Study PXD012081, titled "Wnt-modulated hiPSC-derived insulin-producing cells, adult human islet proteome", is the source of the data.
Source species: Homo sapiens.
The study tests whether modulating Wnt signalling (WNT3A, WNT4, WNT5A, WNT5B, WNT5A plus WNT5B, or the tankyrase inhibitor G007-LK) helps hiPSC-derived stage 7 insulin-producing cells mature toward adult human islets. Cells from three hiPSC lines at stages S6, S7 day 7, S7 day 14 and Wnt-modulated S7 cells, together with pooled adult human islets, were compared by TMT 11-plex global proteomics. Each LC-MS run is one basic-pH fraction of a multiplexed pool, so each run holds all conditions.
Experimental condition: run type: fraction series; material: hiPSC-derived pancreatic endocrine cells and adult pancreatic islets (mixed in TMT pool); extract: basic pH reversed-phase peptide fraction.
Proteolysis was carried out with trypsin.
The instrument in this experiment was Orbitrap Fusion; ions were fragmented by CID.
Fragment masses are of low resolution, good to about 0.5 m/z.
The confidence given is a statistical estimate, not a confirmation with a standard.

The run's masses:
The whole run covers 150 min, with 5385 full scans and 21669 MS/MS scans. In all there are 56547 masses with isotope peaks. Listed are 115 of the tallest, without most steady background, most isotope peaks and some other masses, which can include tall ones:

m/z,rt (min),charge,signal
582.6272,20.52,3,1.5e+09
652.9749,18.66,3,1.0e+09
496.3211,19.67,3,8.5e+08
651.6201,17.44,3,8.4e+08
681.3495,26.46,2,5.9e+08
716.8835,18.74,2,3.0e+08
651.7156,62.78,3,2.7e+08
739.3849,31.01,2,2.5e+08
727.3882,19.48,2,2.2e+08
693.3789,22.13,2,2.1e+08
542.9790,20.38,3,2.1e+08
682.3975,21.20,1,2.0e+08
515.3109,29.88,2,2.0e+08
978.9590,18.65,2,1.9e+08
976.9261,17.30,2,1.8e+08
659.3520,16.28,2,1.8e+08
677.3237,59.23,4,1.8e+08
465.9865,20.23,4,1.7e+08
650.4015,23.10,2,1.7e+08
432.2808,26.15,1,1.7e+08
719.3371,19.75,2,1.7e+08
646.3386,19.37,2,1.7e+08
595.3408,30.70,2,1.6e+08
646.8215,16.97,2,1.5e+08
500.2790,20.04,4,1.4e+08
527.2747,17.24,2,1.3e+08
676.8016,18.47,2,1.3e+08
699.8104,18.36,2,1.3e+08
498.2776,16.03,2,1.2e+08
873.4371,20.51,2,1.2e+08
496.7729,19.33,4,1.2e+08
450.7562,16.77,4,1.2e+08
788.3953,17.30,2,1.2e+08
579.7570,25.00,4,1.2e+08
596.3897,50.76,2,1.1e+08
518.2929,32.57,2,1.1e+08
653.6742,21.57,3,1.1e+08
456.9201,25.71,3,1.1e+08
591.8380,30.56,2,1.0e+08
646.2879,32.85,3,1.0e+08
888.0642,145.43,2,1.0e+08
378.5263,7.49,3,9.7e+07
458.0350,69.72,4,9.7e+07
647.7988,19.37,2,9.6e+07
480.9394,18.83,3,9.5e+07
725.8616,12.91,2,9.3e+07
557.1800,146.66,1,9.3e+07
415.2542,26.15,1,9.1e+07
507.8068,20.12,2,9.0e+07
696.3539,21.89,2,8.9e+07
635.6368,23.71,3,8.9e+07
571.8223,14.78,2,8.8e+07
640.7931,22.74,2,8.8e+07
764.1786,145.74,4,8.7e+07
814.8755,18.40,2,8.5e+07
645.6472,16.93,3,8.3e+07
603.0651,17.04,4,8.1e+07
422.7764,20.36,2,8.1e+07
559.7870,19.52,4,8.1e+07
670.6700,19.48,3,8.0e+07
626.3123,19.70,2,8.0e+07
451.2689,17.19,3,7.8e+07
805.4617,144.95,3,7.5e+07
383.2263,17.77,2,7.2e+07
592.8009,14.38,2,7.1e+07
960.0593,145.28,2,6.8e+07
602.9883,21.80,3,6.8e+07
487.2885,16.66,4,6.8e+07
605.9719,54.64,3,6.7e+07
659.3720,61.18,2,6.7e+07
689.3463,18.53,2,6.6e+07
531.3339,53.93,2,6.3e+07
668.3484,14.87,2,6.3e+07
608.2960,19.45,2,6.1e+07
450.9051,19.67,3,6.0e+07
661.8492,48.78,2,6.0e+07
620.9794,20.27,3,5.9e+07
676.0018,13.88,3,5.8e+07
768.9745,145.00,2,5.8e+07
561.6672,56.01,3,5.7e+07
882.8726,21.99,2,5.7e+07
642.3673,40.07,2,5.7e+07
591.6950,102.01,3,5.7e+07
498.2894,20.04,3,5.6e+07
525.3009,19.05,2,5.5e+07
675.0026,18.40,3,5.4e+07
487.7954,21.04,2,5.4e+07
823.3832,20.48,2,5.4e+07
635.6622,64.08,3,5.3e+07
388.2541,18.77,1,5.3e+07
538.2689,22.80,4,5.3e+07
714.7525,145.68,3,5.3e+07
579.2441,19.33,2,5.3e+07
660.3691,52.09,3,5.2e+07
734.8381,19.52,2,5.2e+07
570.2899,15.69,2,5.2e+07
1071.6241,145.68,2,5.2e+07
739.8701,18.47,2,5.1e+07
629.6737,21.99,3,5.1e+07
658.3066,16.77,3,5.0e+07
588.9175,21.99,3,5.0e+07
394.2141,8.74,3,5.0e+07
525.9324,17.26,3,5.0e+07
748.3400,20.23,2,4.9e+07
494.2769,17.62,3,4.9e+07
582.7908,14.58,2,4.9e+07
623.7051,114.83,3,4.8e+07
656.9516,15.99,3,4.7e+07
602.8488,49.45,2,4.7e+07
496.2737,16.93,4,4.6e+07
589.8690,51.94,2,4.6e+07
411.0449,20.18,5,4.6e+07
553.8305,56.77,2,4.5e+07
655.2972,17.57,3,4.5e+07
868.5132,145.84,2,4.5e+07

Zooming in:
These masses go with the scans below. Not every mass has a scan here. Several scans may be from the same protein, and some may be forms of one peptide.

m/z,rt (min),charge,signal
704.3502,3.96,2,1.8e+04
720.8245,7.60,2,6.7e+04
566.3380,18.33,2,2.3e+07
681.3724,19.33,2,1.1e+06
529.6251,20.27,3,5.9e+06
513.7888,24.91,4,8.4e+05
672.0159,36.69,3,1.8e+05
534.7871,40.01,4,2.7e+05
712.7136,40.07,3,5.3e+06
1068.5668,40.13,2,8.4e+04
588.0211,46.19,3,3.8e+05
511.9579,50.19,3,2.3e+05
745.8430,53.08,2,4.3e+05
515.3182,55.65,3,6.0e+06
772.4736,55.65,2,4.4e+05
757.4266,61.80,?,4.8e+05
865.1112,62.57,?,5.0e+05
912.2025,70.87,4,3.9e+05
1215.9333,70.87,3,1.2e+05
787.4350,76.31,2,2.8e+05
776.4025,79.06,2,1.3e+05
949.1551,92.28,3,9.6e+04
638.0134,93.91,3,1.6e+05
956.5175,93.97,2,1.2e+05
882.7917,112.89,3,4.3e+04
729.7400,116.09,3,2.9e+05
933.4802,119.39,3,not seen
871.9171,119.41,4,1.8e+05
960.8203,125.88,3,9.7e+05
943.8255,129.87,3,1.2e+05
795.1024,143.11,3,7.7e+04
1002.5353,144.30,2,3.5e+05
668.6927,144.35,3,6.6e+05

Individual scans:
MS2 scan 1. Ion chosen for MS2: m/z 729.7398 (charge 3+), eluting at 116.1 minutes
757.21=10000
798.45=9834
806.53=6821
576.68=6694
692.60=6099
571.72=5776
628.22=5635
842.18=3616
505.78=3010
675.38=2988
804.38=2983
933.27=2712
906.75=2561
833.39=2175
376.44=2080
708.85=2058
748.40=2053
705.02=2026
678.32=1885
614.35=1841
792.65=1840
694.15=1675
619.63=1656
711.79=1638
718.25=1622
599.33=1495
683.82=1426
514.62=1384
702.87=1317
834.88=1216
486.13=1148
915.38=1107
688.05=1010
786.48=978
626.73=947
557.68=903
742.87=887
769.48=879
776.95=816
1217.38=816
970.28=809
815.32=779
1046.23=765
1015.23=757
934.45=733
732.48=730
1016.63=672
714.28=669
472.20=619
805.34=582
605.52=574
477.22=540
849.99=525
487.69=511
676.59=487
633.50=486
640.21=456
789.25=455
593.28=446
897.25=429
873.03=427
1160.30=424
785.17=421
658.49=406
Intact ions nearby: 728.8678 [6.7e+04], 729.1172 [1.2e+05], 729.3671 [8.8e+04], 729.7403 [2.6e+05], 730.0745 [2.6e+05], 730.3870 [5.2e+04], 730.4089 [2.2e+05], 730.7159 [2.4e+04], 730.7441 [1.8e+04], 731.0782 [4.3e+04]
Assignments: [(757.21, "b11++"), (806.53, "b12++"), (576.68, "y3"), (692.60, "b10++"), (571.72, "b8++"), (628.22, "b9++"), (842.18, "b13++"), (675.38, "y4"), (804.38, "y5"), (906.75, "b14++"), (376.44, "y1"), (678.32, "y10++"), (514.62, "b7++"), (486.13, "b6++ or y11+++"), (915.38, "y14++"), (786.48, "y5-H2O"), (732.48, "b4"), (472.20, "b2"), (805.34, "y5 M+1"), (785.17, "y12++"), (658.49, "y4-NH3")]
Matches:
1) (+229.16)-ELFLTHGNLEEVAEK(+229.16) (secure, 99%)
Source protein: HAUS augmin-like complex subunit 3 (HAUS3, Q68CZ6)

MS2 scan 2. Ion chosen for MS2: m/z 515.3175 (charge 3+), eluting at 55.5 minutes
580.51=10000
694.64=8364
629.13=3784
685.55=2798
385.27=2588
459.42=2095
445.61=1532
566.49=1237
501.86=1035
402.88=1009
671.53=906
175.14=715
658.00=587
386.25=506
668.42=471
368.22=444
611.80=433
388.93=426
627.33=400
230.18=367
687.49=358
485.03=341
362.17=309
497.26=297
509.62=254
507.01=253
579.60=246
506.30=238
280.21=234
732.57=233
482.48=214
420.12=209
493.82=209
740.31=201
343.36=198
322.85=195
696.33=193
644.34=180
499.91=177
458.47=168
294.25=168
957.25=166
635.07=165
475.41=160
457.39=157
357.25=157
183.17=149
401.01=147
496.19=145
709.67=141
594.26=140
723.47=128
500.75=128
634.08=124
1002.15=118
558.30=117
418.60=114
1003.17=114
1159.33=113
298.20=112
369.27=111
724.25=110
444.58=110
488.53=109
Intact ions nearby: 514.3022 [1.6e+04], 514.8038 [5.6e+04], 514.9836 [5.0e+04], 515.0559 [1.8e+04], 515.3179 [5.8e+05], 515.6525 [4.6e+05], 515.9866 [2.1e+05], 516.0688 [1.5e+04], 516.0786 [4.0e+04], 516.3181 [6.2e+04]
Assignments: [(580.51, "b6++"), (629.13, "b7++"), (685.55, "b8++"), (385.27, "y3"), (459.42, "b4++"), (402.88, "b3++"), (175.14, "y1"), (386.25, "y3 M+1"), (368.22, "y3-NH3"), (497.26, "y4-NH3"), (509.62, "precursor-H2O+++"), (507.01, "b5-H2O++"), (740.31, "y6"), (369.27, "y3-NH3 M+1")]
Matches:
1) (+229.16)-K(+229.16)GC(+57.02)LLEPIR (secure, 99%)
Source protein: Laminin subunit alpha-1 (LAMA1, P25391)

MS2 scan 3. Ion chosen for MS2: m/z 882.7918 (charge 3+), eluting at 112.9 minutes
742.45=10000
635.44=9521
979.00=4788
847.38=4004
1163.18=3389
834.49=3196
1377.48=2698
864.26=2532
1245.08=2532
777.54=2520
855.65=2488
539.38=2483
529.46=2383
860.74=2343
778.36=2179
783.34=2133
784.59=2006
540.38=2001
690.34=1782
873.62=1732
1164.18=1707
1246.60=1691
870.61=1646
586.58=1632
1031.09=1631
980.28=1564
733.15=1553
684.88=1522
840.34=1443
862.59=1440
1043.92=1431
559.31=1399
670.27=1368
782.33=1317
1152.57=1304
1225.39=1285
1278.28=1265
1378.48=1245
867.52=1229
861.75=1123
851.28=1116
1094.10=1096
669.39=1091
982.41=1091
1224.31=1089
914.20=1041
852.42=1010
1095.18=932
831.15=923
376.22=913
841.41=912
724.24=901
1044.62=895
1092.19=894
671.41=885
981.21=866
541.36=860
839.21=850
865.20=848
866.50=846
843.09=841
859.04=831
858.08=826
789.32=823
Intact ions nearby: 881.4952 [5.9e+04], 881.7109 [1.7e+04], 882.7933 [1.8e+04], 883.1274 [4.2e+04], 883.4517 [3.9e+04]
Assignments: [(742.45, "b9++"), (635.44, "b7++"), (979.00, "b13++"), (1163.18, "y10"), (834.49, "b11++"), (1377.48, "y12"), (529.46, "b5++"), (690.34, "y6"), (1164.18, "y10 M+1"), (1031.09, "y16++"), (684.88, "b8++"), (559.31, "y5"), (1152.57, "y18++"), (1278.28, "y11"), (1378.48, "y12 M+1"), (914.20, "b12++"), (1044.62, "b14++")]
Matches:
1) (+229.16)-LNEK(+229.16)NPDVDAIC(+57.02)EMPSLSR (secure, 99%)
Source protein: DNA excision repair protein ERCC-6-like (ERCC6L, Q2NKX8)

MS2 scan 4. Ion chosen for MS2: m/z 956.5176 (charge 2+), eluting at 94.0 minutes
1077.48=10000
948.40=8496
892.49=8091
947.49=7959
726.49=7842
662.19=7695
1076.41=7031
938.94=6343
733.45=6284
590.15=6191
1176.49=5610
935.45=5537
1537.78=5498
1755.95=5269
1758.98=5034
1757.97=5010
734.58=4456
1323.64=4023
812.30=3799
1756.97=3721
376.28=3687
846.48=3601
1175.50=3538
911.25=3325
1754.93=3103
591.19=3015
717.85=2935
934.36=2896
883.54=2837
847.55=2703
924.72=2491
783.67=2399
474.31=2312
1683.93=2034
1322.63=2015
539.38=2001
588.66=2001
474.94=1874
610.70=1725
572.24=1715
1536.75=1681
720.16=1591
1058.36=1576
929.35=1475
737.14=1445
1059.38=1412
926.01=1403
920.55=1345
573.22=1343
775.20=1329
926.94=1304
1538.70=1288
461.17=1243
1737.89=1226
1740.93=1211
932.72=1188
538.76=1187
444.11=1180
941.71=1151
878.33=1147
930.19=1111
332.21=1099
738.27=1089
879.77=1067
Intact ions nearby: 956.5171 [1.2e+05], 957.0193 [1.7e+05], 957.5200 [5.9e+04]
Assignments: [(892.49, "y11++"), (726.49, "y8++"), (662.19, "y7++"), (1076.41, "y5"), (733.45, "y2"), (590.15, "b5"), (812.30, "y10++"), (376.28, "y1"), (846.48, "y3"), (1175.50, "y6"), (591.19, "b5 M+1"), (783.67, "y9++"), (1322.63, "y7"), (588.66, "y6++"), (572.24, "b5-H2O"), (1536.75, "b11"), (720.16, "b6-NH3"), (737.14, "b6"), (461.17, "b4"), (444.11, "b4-NH3")]
Matches:
1) (+42.01)-SC(+57.02)GNEFVETLK(+229.16)K(+229.16) (secure, 99%)
Source protein: HAUS augmin-like complex subunit 3 (HAUS3, Q68CZ6)

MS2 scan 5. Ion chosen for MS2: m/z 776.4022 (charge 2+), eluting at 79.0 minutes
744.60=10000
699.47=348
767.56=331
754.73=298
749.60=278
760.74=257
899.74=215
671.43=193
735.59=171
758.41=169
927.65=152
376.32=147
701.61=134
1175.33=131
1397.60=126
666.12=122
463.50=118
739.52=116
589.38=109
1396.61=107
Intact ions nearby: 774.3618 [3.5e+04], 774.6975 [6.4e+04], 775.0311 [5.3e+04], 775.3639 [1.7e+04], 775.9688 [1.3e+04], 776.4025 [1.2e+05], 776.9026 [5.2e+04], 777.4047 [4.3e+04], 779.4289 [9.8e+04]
Assignments: [(767.56, "precursor-H2O++"), (899.74, "y5"), (376.32, "y1")]
Matches:
1) (+229.16)-M(+15.99)FEC(+57.02)YLSK(+229.16) (probable, 90%)
Source protein: Zinc finger MYM-type protein 2 (ZMYM2, Q9UBW7)

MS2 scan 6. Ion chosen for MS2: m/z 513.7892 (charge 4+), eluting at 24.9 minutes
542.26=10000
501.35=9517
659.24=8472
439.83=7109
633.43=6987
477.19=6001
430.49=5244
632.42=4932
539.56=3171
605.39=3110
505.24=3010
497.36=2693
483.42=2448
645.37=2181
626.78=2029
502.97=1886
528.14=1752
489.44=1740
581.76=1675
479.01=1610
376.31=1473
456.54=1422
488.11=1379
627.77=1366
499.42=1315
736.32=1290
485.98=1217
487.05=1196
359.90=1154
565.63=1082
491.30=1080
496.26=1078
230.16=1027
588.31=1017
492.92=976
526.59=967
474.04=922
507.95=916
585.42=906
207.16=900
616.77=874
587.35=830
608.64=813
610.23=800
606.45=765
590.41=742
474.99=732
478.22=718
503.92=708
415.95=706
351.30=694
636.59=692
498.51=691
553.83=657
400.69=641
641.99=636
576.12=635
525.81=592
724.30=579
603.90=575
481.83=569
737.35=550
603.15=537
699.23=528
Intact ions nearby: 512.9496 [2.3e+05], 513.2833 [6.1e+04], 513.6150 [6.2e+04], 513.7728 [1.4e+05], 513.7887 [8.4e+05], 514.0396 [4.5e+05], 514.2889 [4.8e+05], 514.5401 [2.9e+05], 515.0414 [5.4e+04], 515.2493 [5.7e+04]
Assignments: [(542.26, "b5++"), (659.24, "b7++"), (439.83, "b7+++"), (477.19, "y2"), (605.39, "y3"), (376.31, "y1"), (736.32, "y4"), (485.98, "y6++"), (587.35, "y3-H2O"), (606.45, "y3 M+1"), (590.41, "b6++"), (478.22, "y2 M+1"), (724.30, "b8++"), (737.35, "y4 M+1")]
Matches:
1) (+229.16)-ATYC(+57.02)K(+229.16)PHMQTK(+229.16) (secure, 99%)
Source protein: Zinc finger MYM-type protein 2 (ZMYM2, Q9UBW7)

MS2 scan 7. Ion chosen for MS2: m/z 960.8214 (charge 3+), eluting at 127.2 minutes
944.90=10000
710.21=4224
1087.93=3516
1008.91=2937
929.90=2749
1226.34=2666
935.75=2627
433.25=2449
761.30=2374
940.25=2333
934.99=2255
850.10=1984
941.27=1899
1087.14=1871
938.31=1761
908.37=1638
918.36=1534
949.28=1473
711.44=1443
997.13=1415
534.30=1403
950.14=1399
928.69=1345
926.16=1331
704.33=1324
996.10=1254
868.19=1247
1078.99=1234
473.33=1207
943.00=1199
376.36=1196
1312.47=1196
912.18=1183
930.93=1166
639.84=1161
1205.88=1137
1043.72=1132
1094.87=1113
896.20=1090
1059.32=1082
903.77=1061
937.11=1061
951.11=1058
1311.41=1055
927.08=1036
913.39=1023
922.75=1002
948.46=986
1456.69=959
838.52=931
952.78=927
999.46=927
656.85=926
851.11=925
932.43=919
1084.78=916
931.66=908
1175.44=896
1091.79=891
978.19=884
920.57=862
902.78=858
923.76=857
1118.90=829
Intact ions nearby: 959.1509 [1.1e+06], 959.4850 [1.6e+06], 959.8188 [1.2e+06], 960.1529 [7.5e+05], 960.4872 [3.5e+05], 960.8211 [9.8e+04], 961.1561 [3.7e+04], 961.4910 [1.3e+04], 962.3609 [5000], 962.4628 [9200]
Assignments: none
Matches: not identified

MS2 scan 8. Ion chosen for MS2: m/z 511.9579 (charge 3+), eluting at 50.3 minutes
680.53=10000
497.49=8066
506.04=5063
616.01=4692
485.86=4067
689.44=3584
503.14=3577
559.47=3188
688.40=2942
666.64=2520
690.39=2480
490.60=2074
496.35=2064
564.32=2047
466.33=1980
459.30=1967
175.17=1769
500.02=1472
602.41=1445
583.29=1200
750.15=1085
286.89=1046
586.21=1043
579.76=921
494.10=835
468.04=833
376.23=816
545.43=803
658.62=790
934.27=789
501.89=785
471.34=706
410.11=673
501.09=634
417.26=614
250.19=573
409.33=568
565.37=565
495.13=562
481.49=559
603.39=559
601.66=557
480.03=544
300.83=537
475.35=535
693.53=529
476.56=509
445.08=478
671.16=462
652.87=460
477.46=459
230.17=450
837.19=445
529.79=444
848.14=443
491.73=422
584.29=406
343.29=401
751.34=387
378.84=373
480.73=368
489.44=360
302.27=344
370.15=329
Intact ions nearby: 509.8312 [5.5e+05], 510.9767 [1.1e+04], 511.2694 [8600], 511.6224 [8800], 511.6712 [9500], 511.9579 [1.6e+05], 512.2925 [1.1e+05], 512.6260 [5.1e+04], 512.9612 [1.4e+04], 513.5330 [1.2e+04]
Assignments: [(680.53, "b10++"), (506.04, "precursor-H2O+++"), (616.01, "b9++"), (485.86, "b7++"), (559.47, "b8++"), (564.32, "y4"), (175.17, "y1"), (583.29, "b3-NH3"), (750.15, "y6"), (468.04, "y8++"), (471.34, "a2"), (417.26, "y3"), (565.37, "y4 M+1"), (693.53, "y5"), (584.29, "b3-NH3 M+1"), (343.29, "b1"), (751.34, "y6 M+1")]
Matches:
1) (+229.16)-IRTPSGEFLER (secure, 99%)
Source protein: FAS-associated factor 1 (FAF1, Q9UNN5)

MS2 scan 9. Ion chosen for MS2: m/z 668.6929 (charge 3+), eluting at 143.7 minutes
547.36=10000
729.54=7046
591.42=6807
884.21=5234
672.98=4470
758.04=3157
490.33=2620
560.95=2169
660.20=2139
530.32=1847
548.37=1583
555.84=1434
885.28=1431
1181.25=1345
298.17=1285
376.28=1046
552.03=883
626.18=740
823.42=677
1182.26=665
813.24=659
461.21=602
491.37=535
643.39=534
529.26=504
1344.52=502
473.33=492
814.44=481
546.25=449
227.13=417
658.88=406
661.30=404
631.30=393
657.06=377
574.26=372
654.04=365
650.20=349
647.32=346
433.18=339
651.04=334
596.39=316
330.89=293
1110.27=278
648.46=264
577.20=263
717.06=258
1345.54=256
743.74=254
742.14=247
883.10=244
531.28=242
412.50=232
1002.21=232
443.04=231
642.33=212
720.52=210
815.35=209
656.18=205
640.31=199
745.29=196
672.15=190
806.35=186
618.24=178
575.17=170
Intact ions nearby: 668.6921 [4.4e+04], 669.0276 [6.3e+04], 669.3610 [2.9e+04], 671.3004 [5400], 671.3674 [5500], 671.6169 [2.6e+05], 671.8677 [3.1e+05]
Assignments: [(547.36, "y3"), (729.54, "b10++"), (591.42, "b8++"), (884.21, "b5"), (672.98, "b9++"), (758.04, "b11++"), (490.33, "y2"), (560.95, "y8++"), (660.20, "y4"), (530.32, "y3-NH3"), (548.37, "y3 M+1"), (555.84, "b7++"), (885.28, "b5 M+1"), (1181.25, "b8"), (376.28, "y1"), (552.03, "y8-H2O++ or y8-NH3++"), (823.42, "y5"), (1182.26, "b8 M+1"), (813.24, "b4"), (491.37, "y2 M+1"), (529.26, "y3-H2O"), (1344.52, "b9"), (661.30, "y4 M+1"), (596.39, "y9++"), (1110.27, "b7"), (1345.54, "b9 M+1"), (742.14, "b3"), (531.28, "y3-NH3 M+1"), (642.33, "y4-H2O")]
Matches:
1) (+229.16)-YYWAAPEAYLGNK(+229.16) (secure, 99%)
Source protein: Laminin subunit alpha-1 (LAMA1, P25391)

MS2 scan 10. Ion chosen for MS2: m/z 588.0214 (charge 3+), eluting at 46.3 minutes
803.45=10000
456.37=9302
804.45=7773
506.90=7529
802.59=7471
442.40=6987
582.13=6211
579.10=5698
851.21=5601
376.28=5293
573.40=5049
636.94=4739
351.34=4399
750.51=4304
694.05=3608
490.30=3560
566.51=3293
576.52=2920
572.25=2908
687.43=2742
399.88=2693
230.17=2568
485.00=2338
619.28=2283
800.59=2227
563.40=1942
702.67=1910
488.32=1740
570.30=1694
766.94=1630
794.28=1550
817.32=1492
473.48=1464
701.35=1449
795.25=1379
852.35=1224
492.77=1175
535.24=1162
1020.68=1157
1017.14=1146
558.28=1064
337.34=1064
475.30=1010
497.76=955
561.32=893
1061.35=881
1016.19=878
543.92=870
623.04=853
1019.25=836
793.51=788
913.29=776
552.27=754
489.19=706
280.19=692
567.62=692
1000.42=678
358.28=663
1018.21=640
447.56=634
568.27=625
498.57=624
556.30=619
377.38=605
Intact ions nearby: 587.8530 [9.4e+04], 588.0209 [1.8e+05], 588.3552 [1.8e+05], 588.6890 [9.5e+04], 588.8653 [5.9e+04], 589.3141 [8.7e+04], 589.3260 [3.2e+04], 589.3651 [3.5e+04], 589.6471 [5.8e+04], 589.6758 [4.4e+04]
Assignments: [(456.37, "b4++"), (506.90, "b5++"), (582.13, "precursor-H2O+++"), (851.21, "y5"), (376.28, "y1"), (636.94, "b7++"), (351.34, "b2++"), (750.51, "y4"), (694.05, "b8++"), (490.30, "y2"), (572.25, "b6++"), (399.88, "b3++"), (619.28, "y3"), (563.40, "b6-H2O++"), (701.35, "b2"), (852.35, "y5 M+1"), (358.28, "y1-H2O"), (377.38, "y1 M+1")]
Matches:
1) (+229.16)-K(+229.16)NPLTMENK(+229.16) (secure, 99%)
Source protein: Zinc finger MYM-type protein 2 (ZMYM2, Q9UBW7)

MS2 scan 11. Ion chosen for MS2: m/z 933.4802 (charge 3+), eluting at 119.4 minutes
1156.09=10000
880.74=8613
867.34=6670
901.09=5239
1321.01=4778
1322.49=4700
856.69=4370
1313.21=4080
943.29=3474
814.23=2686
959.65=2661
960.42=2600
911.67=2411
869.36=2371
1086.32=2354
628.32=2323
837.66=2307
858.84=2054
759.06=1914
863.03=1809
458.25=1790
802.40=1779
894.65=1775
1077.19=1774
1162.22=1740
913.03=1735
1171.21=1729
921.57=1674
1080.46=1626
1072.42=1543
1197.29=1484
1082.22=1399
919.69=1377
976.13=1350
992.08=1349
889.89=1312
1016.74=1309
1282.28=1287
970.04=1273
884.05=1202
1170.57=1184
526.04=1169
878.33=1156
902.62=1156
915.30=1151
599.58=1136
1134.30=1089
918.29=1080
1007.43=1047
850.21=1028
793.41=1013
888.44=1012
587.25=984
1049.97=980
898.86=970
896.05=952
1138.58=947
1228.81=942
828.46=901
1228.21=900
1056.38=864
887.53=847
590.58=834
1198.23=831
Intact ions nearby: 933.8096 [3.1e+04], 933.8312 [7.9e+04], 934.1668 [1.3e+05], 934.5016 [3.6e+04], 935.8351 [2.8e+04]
Assignments: [(880.74, "y8"), (943.29, "b6"), (759.06, "b9++"), (458.25, "b2"), (802.40, "b10++"), (1171.21, "y19++"), (902.62, "b12++"), (587.25, "b3"), (1049.97, "y17++"), (1138.58, "b17++"), (1228.81, "y20++"), (828.46, "b5")]
Matches:
1) (+229.16)-LDELQDK(+229.16)SESLSDNATAFSNR (secure, 99%)
Source protein: Vesicle-associated membrane protein 4 (VAMP4, O75379)

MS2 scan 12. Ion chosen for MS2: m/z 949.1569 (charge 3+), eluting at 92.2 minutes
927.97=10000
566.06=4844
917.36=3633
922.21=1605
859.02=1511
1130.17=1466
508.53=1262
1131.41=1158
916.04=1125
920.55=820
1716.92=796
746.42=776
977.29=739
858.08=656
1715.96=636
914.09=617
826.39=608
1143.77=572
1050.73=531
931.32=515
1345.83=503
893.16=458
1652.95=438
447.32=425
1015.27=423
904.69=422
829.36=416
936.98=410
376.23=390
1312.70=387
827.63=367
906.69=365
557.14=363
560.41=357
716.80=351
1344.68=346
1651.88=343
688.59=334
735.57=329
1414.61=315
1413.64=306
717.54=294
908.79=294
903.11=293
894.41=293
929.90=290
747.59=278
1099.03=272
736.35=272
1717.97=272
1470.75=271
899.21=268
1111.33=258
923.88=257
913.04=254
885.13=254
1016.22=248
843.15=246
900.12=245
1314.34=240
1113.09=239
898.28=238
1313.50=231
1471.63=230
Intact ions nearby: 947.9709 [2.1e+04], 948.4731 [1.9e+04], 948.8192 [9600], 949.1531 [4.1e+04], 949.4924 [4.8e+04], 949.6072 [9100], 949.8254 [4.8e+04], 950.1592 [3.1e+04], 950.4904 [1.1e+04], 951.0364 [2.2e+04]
Assignments: [(566.06, "b8++"), (1130.17, "b8"), (508.53, "b7++"), (916.04, "y15++"), (920.55, "b15++"), (1716.92, "y14 M+1"), (746.42, "y5"), (1715.96, "y14"), (1015.27, "b7"), (376.23, "y1"), (560.41, "y3"), (716.80, "y12++"), (1413.64, "b10"), (747.59, "y5 M+1"), (1470.75, "b11"), (1016.22, "b7 M+1"), (1471.63, "b11 M+1")]
Matches:
1) (+229.16)-VREATNDDPWGPSGQLM(+15.99)GEIAK(+229.16) (secure, 99%)
Source protein: Clathrin interactor 1 (CLINT1, Q14677)

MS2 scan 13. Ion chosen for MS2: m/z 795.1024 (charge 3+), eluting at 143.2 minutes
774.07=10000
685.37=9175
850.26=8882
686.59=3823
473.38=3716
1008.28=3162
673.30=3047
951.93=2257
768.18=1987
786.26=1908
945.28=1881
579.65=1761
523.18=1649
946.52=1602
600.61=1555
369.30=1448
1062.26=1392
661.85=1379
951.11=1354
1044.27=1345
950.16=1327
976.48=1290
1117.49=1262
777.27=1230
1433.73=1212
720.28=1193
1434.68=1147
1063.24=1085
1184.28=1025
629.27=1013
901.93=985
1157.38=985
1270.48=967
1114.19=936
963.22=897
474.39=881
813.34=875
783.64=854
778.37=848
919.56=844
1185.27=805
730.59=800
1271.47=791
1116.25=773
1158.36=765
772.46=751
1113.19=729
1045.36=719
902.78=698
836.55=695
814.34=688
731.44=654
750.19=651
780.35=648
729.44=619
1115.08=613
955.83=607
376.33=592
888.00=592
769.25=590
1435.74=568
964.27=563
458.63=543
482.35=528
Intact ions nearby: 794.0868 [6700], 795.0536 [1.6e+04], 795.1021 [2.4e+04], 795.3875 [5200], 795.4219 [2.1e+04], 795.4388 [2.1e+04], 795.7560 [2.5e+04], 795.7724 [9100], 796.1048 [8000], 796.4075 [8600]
Assignments: [(685.37, "y4"), (850.26, "b13++"), (473.38, "y2"), (786.26, "b12++"), (945.28, "b7"), (579.65, "b9++"), (523.18, "b8++"), (1044.27, "b8"), (950.16, "y6"), (1433.73, "b11"), (720.28, "y10++"), (1434.68, "b11 M+1"), (1157.38, "b9"), (1270.48, "b10"), (474.39, "y2 M+1"), (813.34, "y5"), (1271.47, "b10 M+1"), (1158.36, "b9 M+1"), (1045.36, "b8 M+1"), (729.44, "b5"), (955.83, "b15++"), (376.33, "y1")]
Matches:
1) (+229.16)-VTEGLTDVILYHQPDD(-18.01)K(+229.16) (probable, 85%)
2) (+229.16)-VTEGLTDVILYHQPD(-18.01)DK(+229.16) (outside chance, 5%)
Too few site-determining ions to place the modification firmly.
Source protein: Heterogeneous nuclear ribonucleoprotein Q (SYNCRIP, O60506)

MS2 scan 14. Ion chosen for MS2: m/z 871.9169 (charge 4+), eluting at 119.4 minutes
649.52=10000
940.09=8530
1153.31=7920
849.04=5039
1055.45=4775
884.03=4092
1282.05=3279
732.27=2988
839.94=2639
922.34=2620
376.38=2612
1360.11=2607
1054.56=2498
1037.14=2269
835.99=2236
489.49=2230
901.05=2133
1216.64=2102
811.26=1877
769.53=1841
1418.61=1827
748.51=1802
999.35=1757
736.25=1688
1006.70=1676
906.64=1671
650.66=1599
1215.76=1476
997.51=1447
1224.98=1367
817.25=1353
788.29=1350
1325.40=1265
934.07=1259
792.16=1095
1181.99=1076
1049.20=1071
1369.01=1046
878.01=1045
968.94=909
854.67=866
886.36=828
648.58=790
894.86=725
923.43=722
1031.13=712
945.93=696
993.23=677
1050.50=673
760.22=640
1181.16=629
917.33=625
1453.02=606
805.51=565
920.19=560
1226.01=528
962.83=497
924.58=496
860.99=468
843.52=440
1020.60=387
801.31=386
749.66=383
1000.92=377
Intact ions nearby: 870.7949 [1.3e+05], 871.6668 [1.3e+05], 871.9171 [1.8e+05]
Assignments: [(649.52, "y3"), (1153.31, "b17++"), (1282.05, "b20++"), (732.27, "b10++"), (376.38, "y1"), (489.49, "y2"), (1418.61, "b23++"), (748.51, "y4"), (650.66, "y3 M+1"), (997.51, "b14++"), (1224.98, "b19++"), (1325.40, "b21++"), (1181.99, "b18++"), (1369.01, "b22++"), (648.58, "a4"), (805.51, "b5"), (749.66, "y4 M+1")]
Matches:
1) (+229.16)-VSPYEDEPC(+57.02)RPC(+57.02)NC(+57.02)DPVGSLSSVC(+57.02)IK(+229.16) at M+1 (probable, 85%)
2) (+229.16)-VSPYEDEPC(+57.02)RPC(+57.02)N(+0.98)C(+57.02)DPVGSLSSVC(+57.02)IK(+229.16) (outside chance, 10%)
A deamidated peptide is hard to tell from a heavier isotope of the unmodified one.
Source protein: Laminin subunit alpha-1 (LAMA1, P25391)

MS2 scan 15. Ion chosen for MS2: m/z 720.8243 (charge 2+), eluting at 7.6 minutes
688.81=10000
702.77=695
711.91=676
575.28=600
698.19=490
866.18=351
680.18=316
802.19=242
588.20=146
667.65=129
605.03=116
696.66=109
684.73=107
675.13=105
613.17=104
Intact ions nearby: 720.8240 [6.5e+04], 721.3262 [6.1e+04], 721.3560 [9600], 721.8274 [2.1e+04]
Assignments: [(711.91, "precursor-H2O++"), (575.28, "b3"), (866.18, "y8")]
Matches:
1) (+229.16)-TEDNM(+15.99)GGC(+57.02)GVR (uncertain, 60%)
Source protein: Intracellular hyaluronan-binding protein 4 (HABP4, Q5JVS0), if the peptide is right

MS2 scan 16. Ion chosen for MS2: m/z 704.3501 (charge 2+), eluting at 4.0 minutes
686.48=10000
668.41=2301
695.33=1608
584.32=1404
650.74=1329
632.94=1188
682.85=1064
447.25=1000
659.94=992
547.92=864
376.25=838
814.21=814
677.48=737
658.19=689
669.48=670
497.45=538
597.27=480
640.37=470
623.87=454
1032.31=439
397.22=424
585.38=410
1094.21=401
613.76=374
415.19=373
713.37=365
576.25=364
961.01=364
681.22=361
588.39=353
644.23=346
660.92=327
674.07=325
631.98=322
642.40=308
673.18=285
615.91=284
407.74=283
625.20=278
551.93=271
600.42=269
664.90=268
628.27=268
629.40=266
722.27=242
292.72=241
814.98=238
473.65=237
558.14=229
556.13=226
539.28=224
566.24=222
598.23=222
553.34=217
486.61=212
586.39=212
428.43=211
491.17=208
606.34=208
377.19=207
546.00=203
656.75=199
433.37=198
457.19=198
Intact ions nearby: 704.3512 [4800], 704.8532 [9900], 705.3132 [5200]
Assignments: none
Matches: no confident match

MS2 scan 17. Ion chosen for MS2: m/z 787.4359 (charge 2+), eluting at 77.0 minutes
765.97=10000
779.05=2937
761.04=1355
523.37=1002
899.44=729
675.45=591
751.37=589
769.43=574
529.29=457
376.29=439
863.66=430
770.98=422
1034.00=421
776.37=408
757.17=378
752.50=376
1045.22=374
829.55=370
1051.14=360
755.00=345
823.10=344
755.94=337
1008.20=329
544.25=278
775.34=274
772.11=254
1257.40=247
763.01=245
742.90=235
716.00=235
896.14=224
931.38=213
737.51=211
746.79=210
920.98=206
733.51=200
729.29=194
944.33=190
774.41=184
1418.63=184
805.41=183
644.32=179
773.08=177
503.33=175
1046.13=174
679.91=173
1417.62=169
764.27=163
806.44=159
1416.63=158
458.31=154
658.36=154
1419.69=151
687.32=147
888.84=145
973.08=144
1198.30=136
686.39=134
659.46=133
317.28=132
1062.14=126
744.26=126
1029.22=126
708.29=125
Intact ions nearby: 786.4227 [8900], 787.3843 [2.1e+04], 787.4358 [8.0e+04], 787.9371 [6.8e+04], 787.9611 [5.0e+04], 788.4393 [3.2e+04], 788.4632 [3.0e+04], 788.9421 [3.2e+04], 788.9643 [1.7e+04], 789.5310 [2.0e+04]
Assignments: [(523.37, "y7++"), (899.44, "b7"), (675.45, "y3"), (529.29, "b3"), (376.29, "y1"), (687.32, "b5")]
Matches:
1) (+229.16)-SPDTGPDWLK(+229.16) (secure, 98%)
Source protein: Histone-lysine N-methyltransferase 2D (KMT2D, O14686)

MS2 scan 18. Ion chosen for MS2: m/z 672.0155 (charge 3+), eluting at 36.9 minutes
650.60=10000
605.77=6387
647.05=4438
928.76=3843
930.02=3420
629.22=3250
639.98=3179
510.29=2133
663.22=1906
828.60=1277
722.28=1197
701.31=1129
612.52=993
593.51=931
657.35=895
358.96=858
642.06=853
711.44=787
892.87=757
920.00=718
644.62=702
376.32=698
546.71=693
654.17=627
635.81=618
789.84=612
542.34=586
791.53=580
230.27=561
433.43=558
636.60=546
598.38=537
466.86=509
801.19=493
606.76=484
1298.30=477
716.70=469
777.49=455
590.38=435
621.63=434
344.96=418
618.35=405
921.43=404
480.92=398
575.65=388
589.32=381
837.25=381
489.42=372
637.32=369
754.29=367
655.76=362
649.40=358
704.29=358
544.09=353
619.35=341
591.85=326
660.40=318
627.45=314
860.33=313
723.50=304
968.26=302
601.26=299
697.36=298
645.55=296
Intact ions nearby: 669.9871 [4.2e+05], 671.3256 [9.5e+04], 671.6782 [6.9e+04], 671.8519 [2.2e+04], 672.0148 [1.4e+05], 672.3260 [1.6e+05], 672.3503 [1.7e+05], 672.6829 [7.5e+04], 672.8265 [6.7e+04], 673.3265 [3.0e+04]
Assignments: [(647.05, "b7++"), (828.60, "y10++"), (722.28, "y4"), (593.51, "y3"), (358.96, "b2++ or b1"), (711.44, "b8++"), (376.32, "y1"), (791.53, "b9++"), (433.43, "y2"), (480.92, "b4++"), (589.32, "b6++"), (837.25, "y5"), (704.29, "y4-H2O"), (601.26, "y8++")]
Matches:
1) (+229.16)-EK(+229.16)PFGC(+57.02)DEC(+57.02)GK(+229.16) (secure, 99%)
Source protein: Zinc finger protein 62 homolog (ZFP62, Q8NB50)

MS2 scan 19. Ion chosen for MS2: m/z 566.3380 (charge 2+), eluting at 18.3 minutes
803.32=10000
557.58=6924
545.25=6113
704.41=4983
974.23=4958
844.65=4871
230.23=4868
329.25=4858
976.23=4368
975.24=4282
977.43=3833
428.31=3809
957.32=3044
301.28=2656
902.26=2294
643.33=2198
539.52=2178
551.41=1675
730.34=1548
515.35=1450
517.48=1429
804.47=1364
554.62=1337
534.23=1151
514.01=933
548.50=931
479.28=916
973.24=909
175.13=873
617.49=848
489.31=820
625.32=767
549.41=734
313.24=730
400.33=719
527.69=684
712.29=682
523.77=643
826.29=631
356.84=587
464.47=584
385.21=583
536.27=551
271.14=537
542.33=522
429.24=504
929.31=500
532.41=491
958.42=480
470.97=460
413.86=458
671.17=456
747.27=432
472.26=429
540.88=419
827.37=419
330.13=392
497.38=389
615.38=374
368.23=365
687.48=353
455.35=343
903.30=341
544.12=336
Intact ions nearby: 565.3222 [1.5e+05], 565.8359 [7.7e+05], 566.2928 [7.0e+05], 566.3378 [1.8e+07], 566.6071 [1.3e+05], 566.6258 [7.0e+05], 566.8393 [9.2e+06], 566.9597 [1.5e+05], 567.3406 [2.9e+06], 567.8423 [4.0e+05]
Assignments: [(803.32, "y7"), (557.58, "precursor-H2O++"), (704.41, "y6"), (844.65, "b6"), (329.25, "b1"), (428.31, "b2"), (957.32, "b7"), (301.28, "a1"), (643.33, "b4"), (730.34, "b5"), (515.35, "b3"), (804.47, "y7 M+1"), (175.13, "y1"), (617.49, "y5"), (489.31, "y4"), (625.32, "b4-H2O"), (400.33, "a2"), (712.29, "b5-H2O"), (385.21, "y3-NH3"), (271.14, "y2-NH3"), (429.24, "b2 M+1"), (958.42, "b7 M+1"), (472.26, "y4-NH3"), (497.38, "b3-H2O"), (615.38, "a4"), (687.48, "y6-NH3")]
Matches:
1) (+229.16)-VVSQSNLR (secure, 99%)
Source protein: Laminin subunit alpha-1 (LAMA1, P25391)

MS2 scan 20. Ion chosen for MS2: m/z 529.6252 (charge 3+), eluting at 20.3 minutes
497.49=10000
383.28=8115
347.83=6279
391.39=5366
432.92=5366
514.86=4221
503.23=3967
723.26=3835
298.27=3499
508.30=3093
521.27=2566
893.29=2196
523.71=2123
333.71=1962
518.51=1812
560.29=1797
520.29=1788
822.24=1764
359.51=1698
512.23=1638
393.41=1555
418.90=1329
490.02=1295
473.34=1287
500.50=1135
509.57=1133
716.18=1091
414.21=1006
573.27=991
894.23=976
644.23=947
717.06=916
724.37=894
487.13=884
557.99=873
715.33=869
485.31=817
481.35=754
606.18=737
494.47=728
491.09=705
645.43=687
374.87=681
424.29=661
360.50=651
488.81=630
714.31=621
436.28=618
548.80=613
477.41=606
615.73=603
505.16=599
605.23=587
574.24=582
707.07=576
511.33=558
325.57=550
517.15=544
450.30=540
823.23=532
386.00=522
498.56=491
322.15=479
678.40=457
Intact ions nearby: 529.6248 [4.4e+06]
Assignments: [(383.28, "b5++"), (347.83, "b4++"), (432.92, "b6++"), (723.26, "y6"), (298.27, "b3++"), (893.29, "y8"), (523.71, "precursor-H2O+++"), (560.29, "y5"), (822.24, "y7"), (473.34, "y4"), (894.23, "y8 M+1"), (724.37, "y6 M+1"), (557.99, "b8++"), (481.35, "b2"), (823.23, "y7 M+1"), (678.40, "b10++")]
Matches:
1) (+229.16)-NHNVAVYSIQGR (secure, 99%)
Source protein: Protein phosphatase 1L (PPM1L, Q5SGD2)

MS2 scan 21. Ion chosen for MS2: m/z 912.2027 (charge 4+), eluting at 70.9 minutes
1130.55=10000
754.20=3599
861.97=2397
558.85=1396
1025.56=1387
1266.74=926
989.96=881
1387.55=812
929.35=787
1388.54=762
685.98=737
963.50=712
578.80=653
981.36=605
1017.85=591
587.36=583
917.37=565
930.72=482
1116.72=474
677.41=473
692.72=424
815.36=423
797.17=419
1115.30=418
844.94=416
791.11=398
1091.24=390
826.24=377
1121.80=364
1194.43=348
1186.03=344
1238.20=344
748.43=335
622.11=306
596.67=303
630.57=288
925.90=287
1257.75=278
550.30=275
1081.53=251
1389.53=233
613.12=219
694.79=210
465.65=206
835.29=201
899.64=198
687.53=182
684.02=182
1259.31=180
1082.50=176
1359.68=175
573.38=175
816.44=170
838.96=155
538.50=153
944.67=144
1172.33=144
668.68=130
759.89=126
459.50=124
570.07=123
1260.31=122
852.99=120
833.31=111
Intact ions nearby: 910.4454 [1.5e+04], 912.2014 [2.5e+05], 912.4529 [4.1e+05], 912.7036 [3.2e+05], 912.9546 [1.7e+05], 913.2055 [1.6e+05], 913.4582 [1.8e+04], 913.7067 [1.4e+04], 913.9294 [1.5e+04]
Assignments: [(1130.55, "y19++"), (754.20, "y19+++"), (989.96, "y16++"), (1387.55, "b10"), (929.35, "b6"), (1388.54, "b10 M+1"), (815.36, "b5"), (1081.53, "y18++"), (816.44, "b5 M+1")]
Matches:
1) (+229.16)-QTNNQNWGSQPIAQQPLQGGDHSGNYGYK(+229.16) (secure, 99%)
Source protein: Heterogeneous nuclear ribonucleoprotein Q (SYNCRIP, O60506)

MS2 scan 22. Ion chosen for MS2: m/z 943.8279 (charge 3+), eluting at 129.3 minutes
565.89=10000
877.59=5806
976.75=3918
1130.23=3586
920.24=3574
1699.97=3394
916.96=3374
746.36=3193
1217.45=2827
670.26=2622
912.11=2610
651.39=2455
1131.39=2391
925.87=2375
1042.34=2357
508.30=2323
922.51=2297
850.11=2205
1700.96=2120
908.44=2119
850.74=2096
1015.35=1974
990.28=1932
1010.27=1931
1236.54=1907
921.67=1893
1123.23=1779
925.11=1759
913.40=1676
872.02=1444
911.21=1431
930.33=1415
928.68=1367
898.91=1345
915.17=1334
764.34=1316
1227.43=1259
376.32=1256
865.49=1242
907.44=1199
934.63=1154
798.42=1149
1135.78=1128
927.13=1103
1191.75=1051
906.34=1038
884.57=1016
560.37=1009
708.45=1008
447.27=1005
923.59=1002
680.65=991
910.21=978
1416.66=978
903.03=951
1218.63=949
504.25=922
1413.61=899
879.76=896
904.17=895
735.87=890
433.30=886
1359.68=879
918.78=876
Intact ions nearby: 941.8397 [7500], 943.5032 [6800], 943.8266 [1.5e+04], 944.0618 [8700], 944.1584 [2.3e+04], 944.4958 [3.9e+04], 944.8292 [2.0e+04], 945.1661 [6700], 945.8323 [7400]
Compared with scan 12, this peptide measures about 15.99 Da lighter. Shared peaks include that scan's b7++, b8, b8++, b10, b15++, y1, y3 and y5. Moved by the same mass, divided by the ion's charge: that scan's y14 to 1699.97, y15++ to 908.44.
Assignments: [(565.89, "b8++"), (877.59, "y6"), (976.75, "b16++"), (1130.23, "b8"), (920.24, "b15++"), (1699.97, "y14"), (746.36, "y5"), (1131.39, "b8 M+1"), (1042.34, "b17++"), (508.30, "b7++"), (1700.96, "y14 M+1"), (908.44, "y15++"), (850.74, "y14++"), (1015.35, "b7"), (990.28, "y7"), (1227.43, "b9 or b21++"), (376.32, "y1"), (1135.78, "b19++"), (560.37, "y3"), (447.27, "y2"), (680.65, "y11++"), (1416.66, "y12"), (1413.61, "b10"), (735.87, "b11++"), (1359.68, "y11")]
Matches:
1) (+229.16)-VREATNDDPWGPSGQLMGEIAK(+229.16) (secure, 99%)
Source protein: Clathrin interactor 1 (CLINT1, Q14677)

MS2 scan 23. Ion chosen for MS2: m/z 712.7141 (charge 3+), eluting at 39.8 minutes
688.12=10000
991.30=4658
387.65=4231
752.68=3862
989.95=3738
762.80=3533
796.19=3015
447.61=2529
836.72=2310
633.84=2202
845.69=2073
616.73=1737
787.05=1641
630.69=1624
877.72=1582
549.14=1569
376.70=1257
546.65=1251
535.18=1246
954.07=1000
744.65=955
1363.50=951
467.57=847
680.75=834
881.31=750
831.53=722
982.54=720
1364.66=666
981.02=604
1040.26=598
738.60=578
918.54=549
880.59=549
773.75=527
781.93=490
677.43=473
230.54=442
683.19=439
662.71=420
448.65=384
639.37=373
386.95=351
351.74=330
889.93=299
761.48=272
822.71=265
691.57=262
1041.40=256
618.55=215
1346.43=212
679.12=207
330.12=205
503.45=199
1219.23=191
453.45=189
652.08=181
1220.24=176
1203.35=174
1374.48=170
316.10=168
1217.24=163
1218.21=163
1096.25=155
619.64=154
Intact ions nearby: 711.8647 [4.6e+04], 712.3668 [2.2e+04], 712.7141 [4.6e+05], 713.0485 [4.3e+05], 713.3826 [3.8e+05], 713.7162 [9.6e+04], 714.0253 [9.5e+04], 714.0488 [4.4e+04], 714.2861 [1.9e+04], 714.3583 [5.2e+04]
Assignments: [(688.12, "b7++"), (387.65, "b3++"), (752.68, "b8++"), (762.80, "y5"), (796.19, "b9++"), (447.61, "y2"), (836.72, "b10-H2O++"), (633.84, "y4"), (845.69, "b10++"), (616.73, "y4-NH3"), (787.05, "b9-H2O++"), (630.69, "b6++ or a2"), (877.72, "y6"), (549.14, "b5++"), (376.70, "y1"), (546.65, "y3"), (744.65, "y5-H2O"), (467.57, "b4++"), (881.31, "b11++"), (773.75, "b3"), (448.65, "y2 M+1"), (679.12, "b7-H2O++"), (330.12, "b2++")]
Matches:
1) (+229.16)-AK(+229.16)DC(+57.02)YYDESVAK(+229.16) (secure, 99%)
Source protein: Laminin subunit alpha-1 (LAMA1, P25391)

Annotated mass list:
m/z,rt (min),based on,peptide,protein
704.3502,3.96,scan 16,not assigned,-
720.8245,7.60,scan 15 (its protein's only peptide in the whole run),(+229.16)-TEDNM(+15.99)GGC(+57.02)GVR (uncertain),"HABP4, if the peptide is right (rests on one peptide)"
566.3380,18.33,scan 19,(+229.16)-VVSQSNLR,LAMA1
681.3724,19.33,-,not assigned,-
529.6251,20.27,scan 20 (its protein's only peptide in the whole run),(+229.16)-NHNVAVYSIQGR,PPM1L (rests on one peptide)
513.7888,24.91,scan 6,(+229.16)-ATYC(+57.02)K(+229.16)PHMQTK(+229.16),ZMYM2
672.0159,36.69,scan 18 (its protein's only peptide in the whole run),(+229.16)-EK(+229.16)PFGC(+57.02)DEC(+57.02)GK(+229.16),ZFP62 (rests on one peptide)
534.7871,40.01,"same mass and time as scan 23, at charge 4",(+229.16)-AK(+229.16)DC(+57.02)YYDESVAK(+229.16),LAMA1
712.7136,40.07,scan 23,(+229.16)-AK(+229.16)DC(+57.02)YYDESVAK(+229.16),LAMA1
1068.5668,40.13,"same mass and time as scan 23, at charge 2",(+229.16)-AK(+229.16)DC(+57.02)YYDESVAK(+229.16),LAMA1
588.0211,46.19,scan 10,(+229.16)-K(+229.16)NPLTMENK(+229.16),ZMYM2
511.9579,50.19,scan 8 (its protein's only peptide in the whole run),(+229.16)-IRTPSGEFLER,FAF1 (rests on one peptide)
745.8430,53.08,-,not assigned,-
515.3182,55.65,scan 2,(+229.16)-K(+229.16)GC(+57.02)LLEPIR,LAMA1
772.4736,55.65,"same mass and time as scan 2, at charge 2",(+229.16)-K(+229.16)GC(+57.02)LLEPIR,LAMA1
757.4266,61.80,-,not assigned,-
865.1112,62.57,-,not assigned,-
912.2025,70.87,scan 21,(+229.16)-QTNNQNWGSQPIAQQPLQGGDHSGNYGYK(+229.16),SYNCRIP
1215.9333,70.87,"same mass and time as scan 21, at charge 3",(+229.16)-QTNNQNWGSQPIAQQPLQGGDHSGNYGYK(+229.16),SYNCRIP
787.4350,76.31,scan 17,(+229.16)-SPDTGPDWLK(+229.16),KMT2D
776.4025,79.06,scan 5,(+229.16)-M(+15.99)FEC(+57.02)YLSK(+229.16),ZMYM2
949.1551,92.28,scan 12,(+229.16)-VREATNDDPWGPSGQLM(+15.99)GEIAK(+229.16),CLINT1
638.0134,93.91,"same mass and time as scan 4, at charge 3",(+42.01)-SC(+57.02)GNEFVETLK(+229.16)K(+229.16),HAUS3
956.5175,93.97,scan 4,(+42.01)-SC(+57.02)GNEFVETLK(+229.16)K(+229.16),HAUS3
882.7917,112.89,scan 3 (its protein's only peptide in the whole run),(+229.16)-LNEK(+229.16)NPDVDAIC(+57.02)EMPSLSR,ERCC6L (rests on one peptide)
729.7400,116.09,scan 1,(+229.16)-ELFLTHGNLEEVAEK(+229.16),HAUS3
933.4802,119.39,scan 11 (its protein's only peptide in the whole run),(+229.16)-LDELQDK(+229.16)SESLSDNATAFSNR,VAMP4 (rests on one peptide)
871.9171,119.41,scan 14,(+229.16)-VSPYEDEPC(+57.02)RPC(+57.02)NC(+57.02)DPVGSLSSVC(+57.02)IK(+229.16) at M+1,LAMA1
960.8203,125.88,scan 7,not assigned,-
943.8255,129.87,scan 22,(+229.16)-VREATNDDPWGPSGQLMGEIAK(+229.16),CLINT1
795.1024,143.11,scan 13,(+229.16)-VTEGLTDVILYHQPDD(-18.01)K(+229.16) (site uncertain),SYNCRIP
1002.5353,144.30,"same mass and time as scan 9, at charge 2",(+229.16)-YYWAAPEAYLGNK(+229.16),LAMA1
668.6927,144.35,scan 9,(+229.16)-YYWAAPEAYLGNK(+229.16),LAMA1

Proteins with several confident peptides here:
- Scans 1 and 4: 2 peptides of HAUS augmin-like complex subunit 3 (HAUS3, Q68CZ6). These scans cover residues 2-13 and 463-477 of its 603 residues.
- Scans 2, 9, 14, 19 and 23: 5 peptides of Laminin subunit alpha-1 (LAMA1, P25391). These scans cover residues 333-344, 386-411, 567-579, 1181-1188 and 2479-2487 of its 3075 residues.
- Scans 5, 6 and 10: 3 peptides of Zinc finger MYM-type protein 2 (ZMYM2, Q9UBW7). These scans cover residues 860-870, 1249-1257 and 1306-1313 of its 1377 residues.
- Scans 13 and 21: 2 peptides of Heterogeneous nuclear ribonucleoprotein Q (SYNCRIP, O60506). These scans cover residues 266-282 and 579-607 of its 623 residues.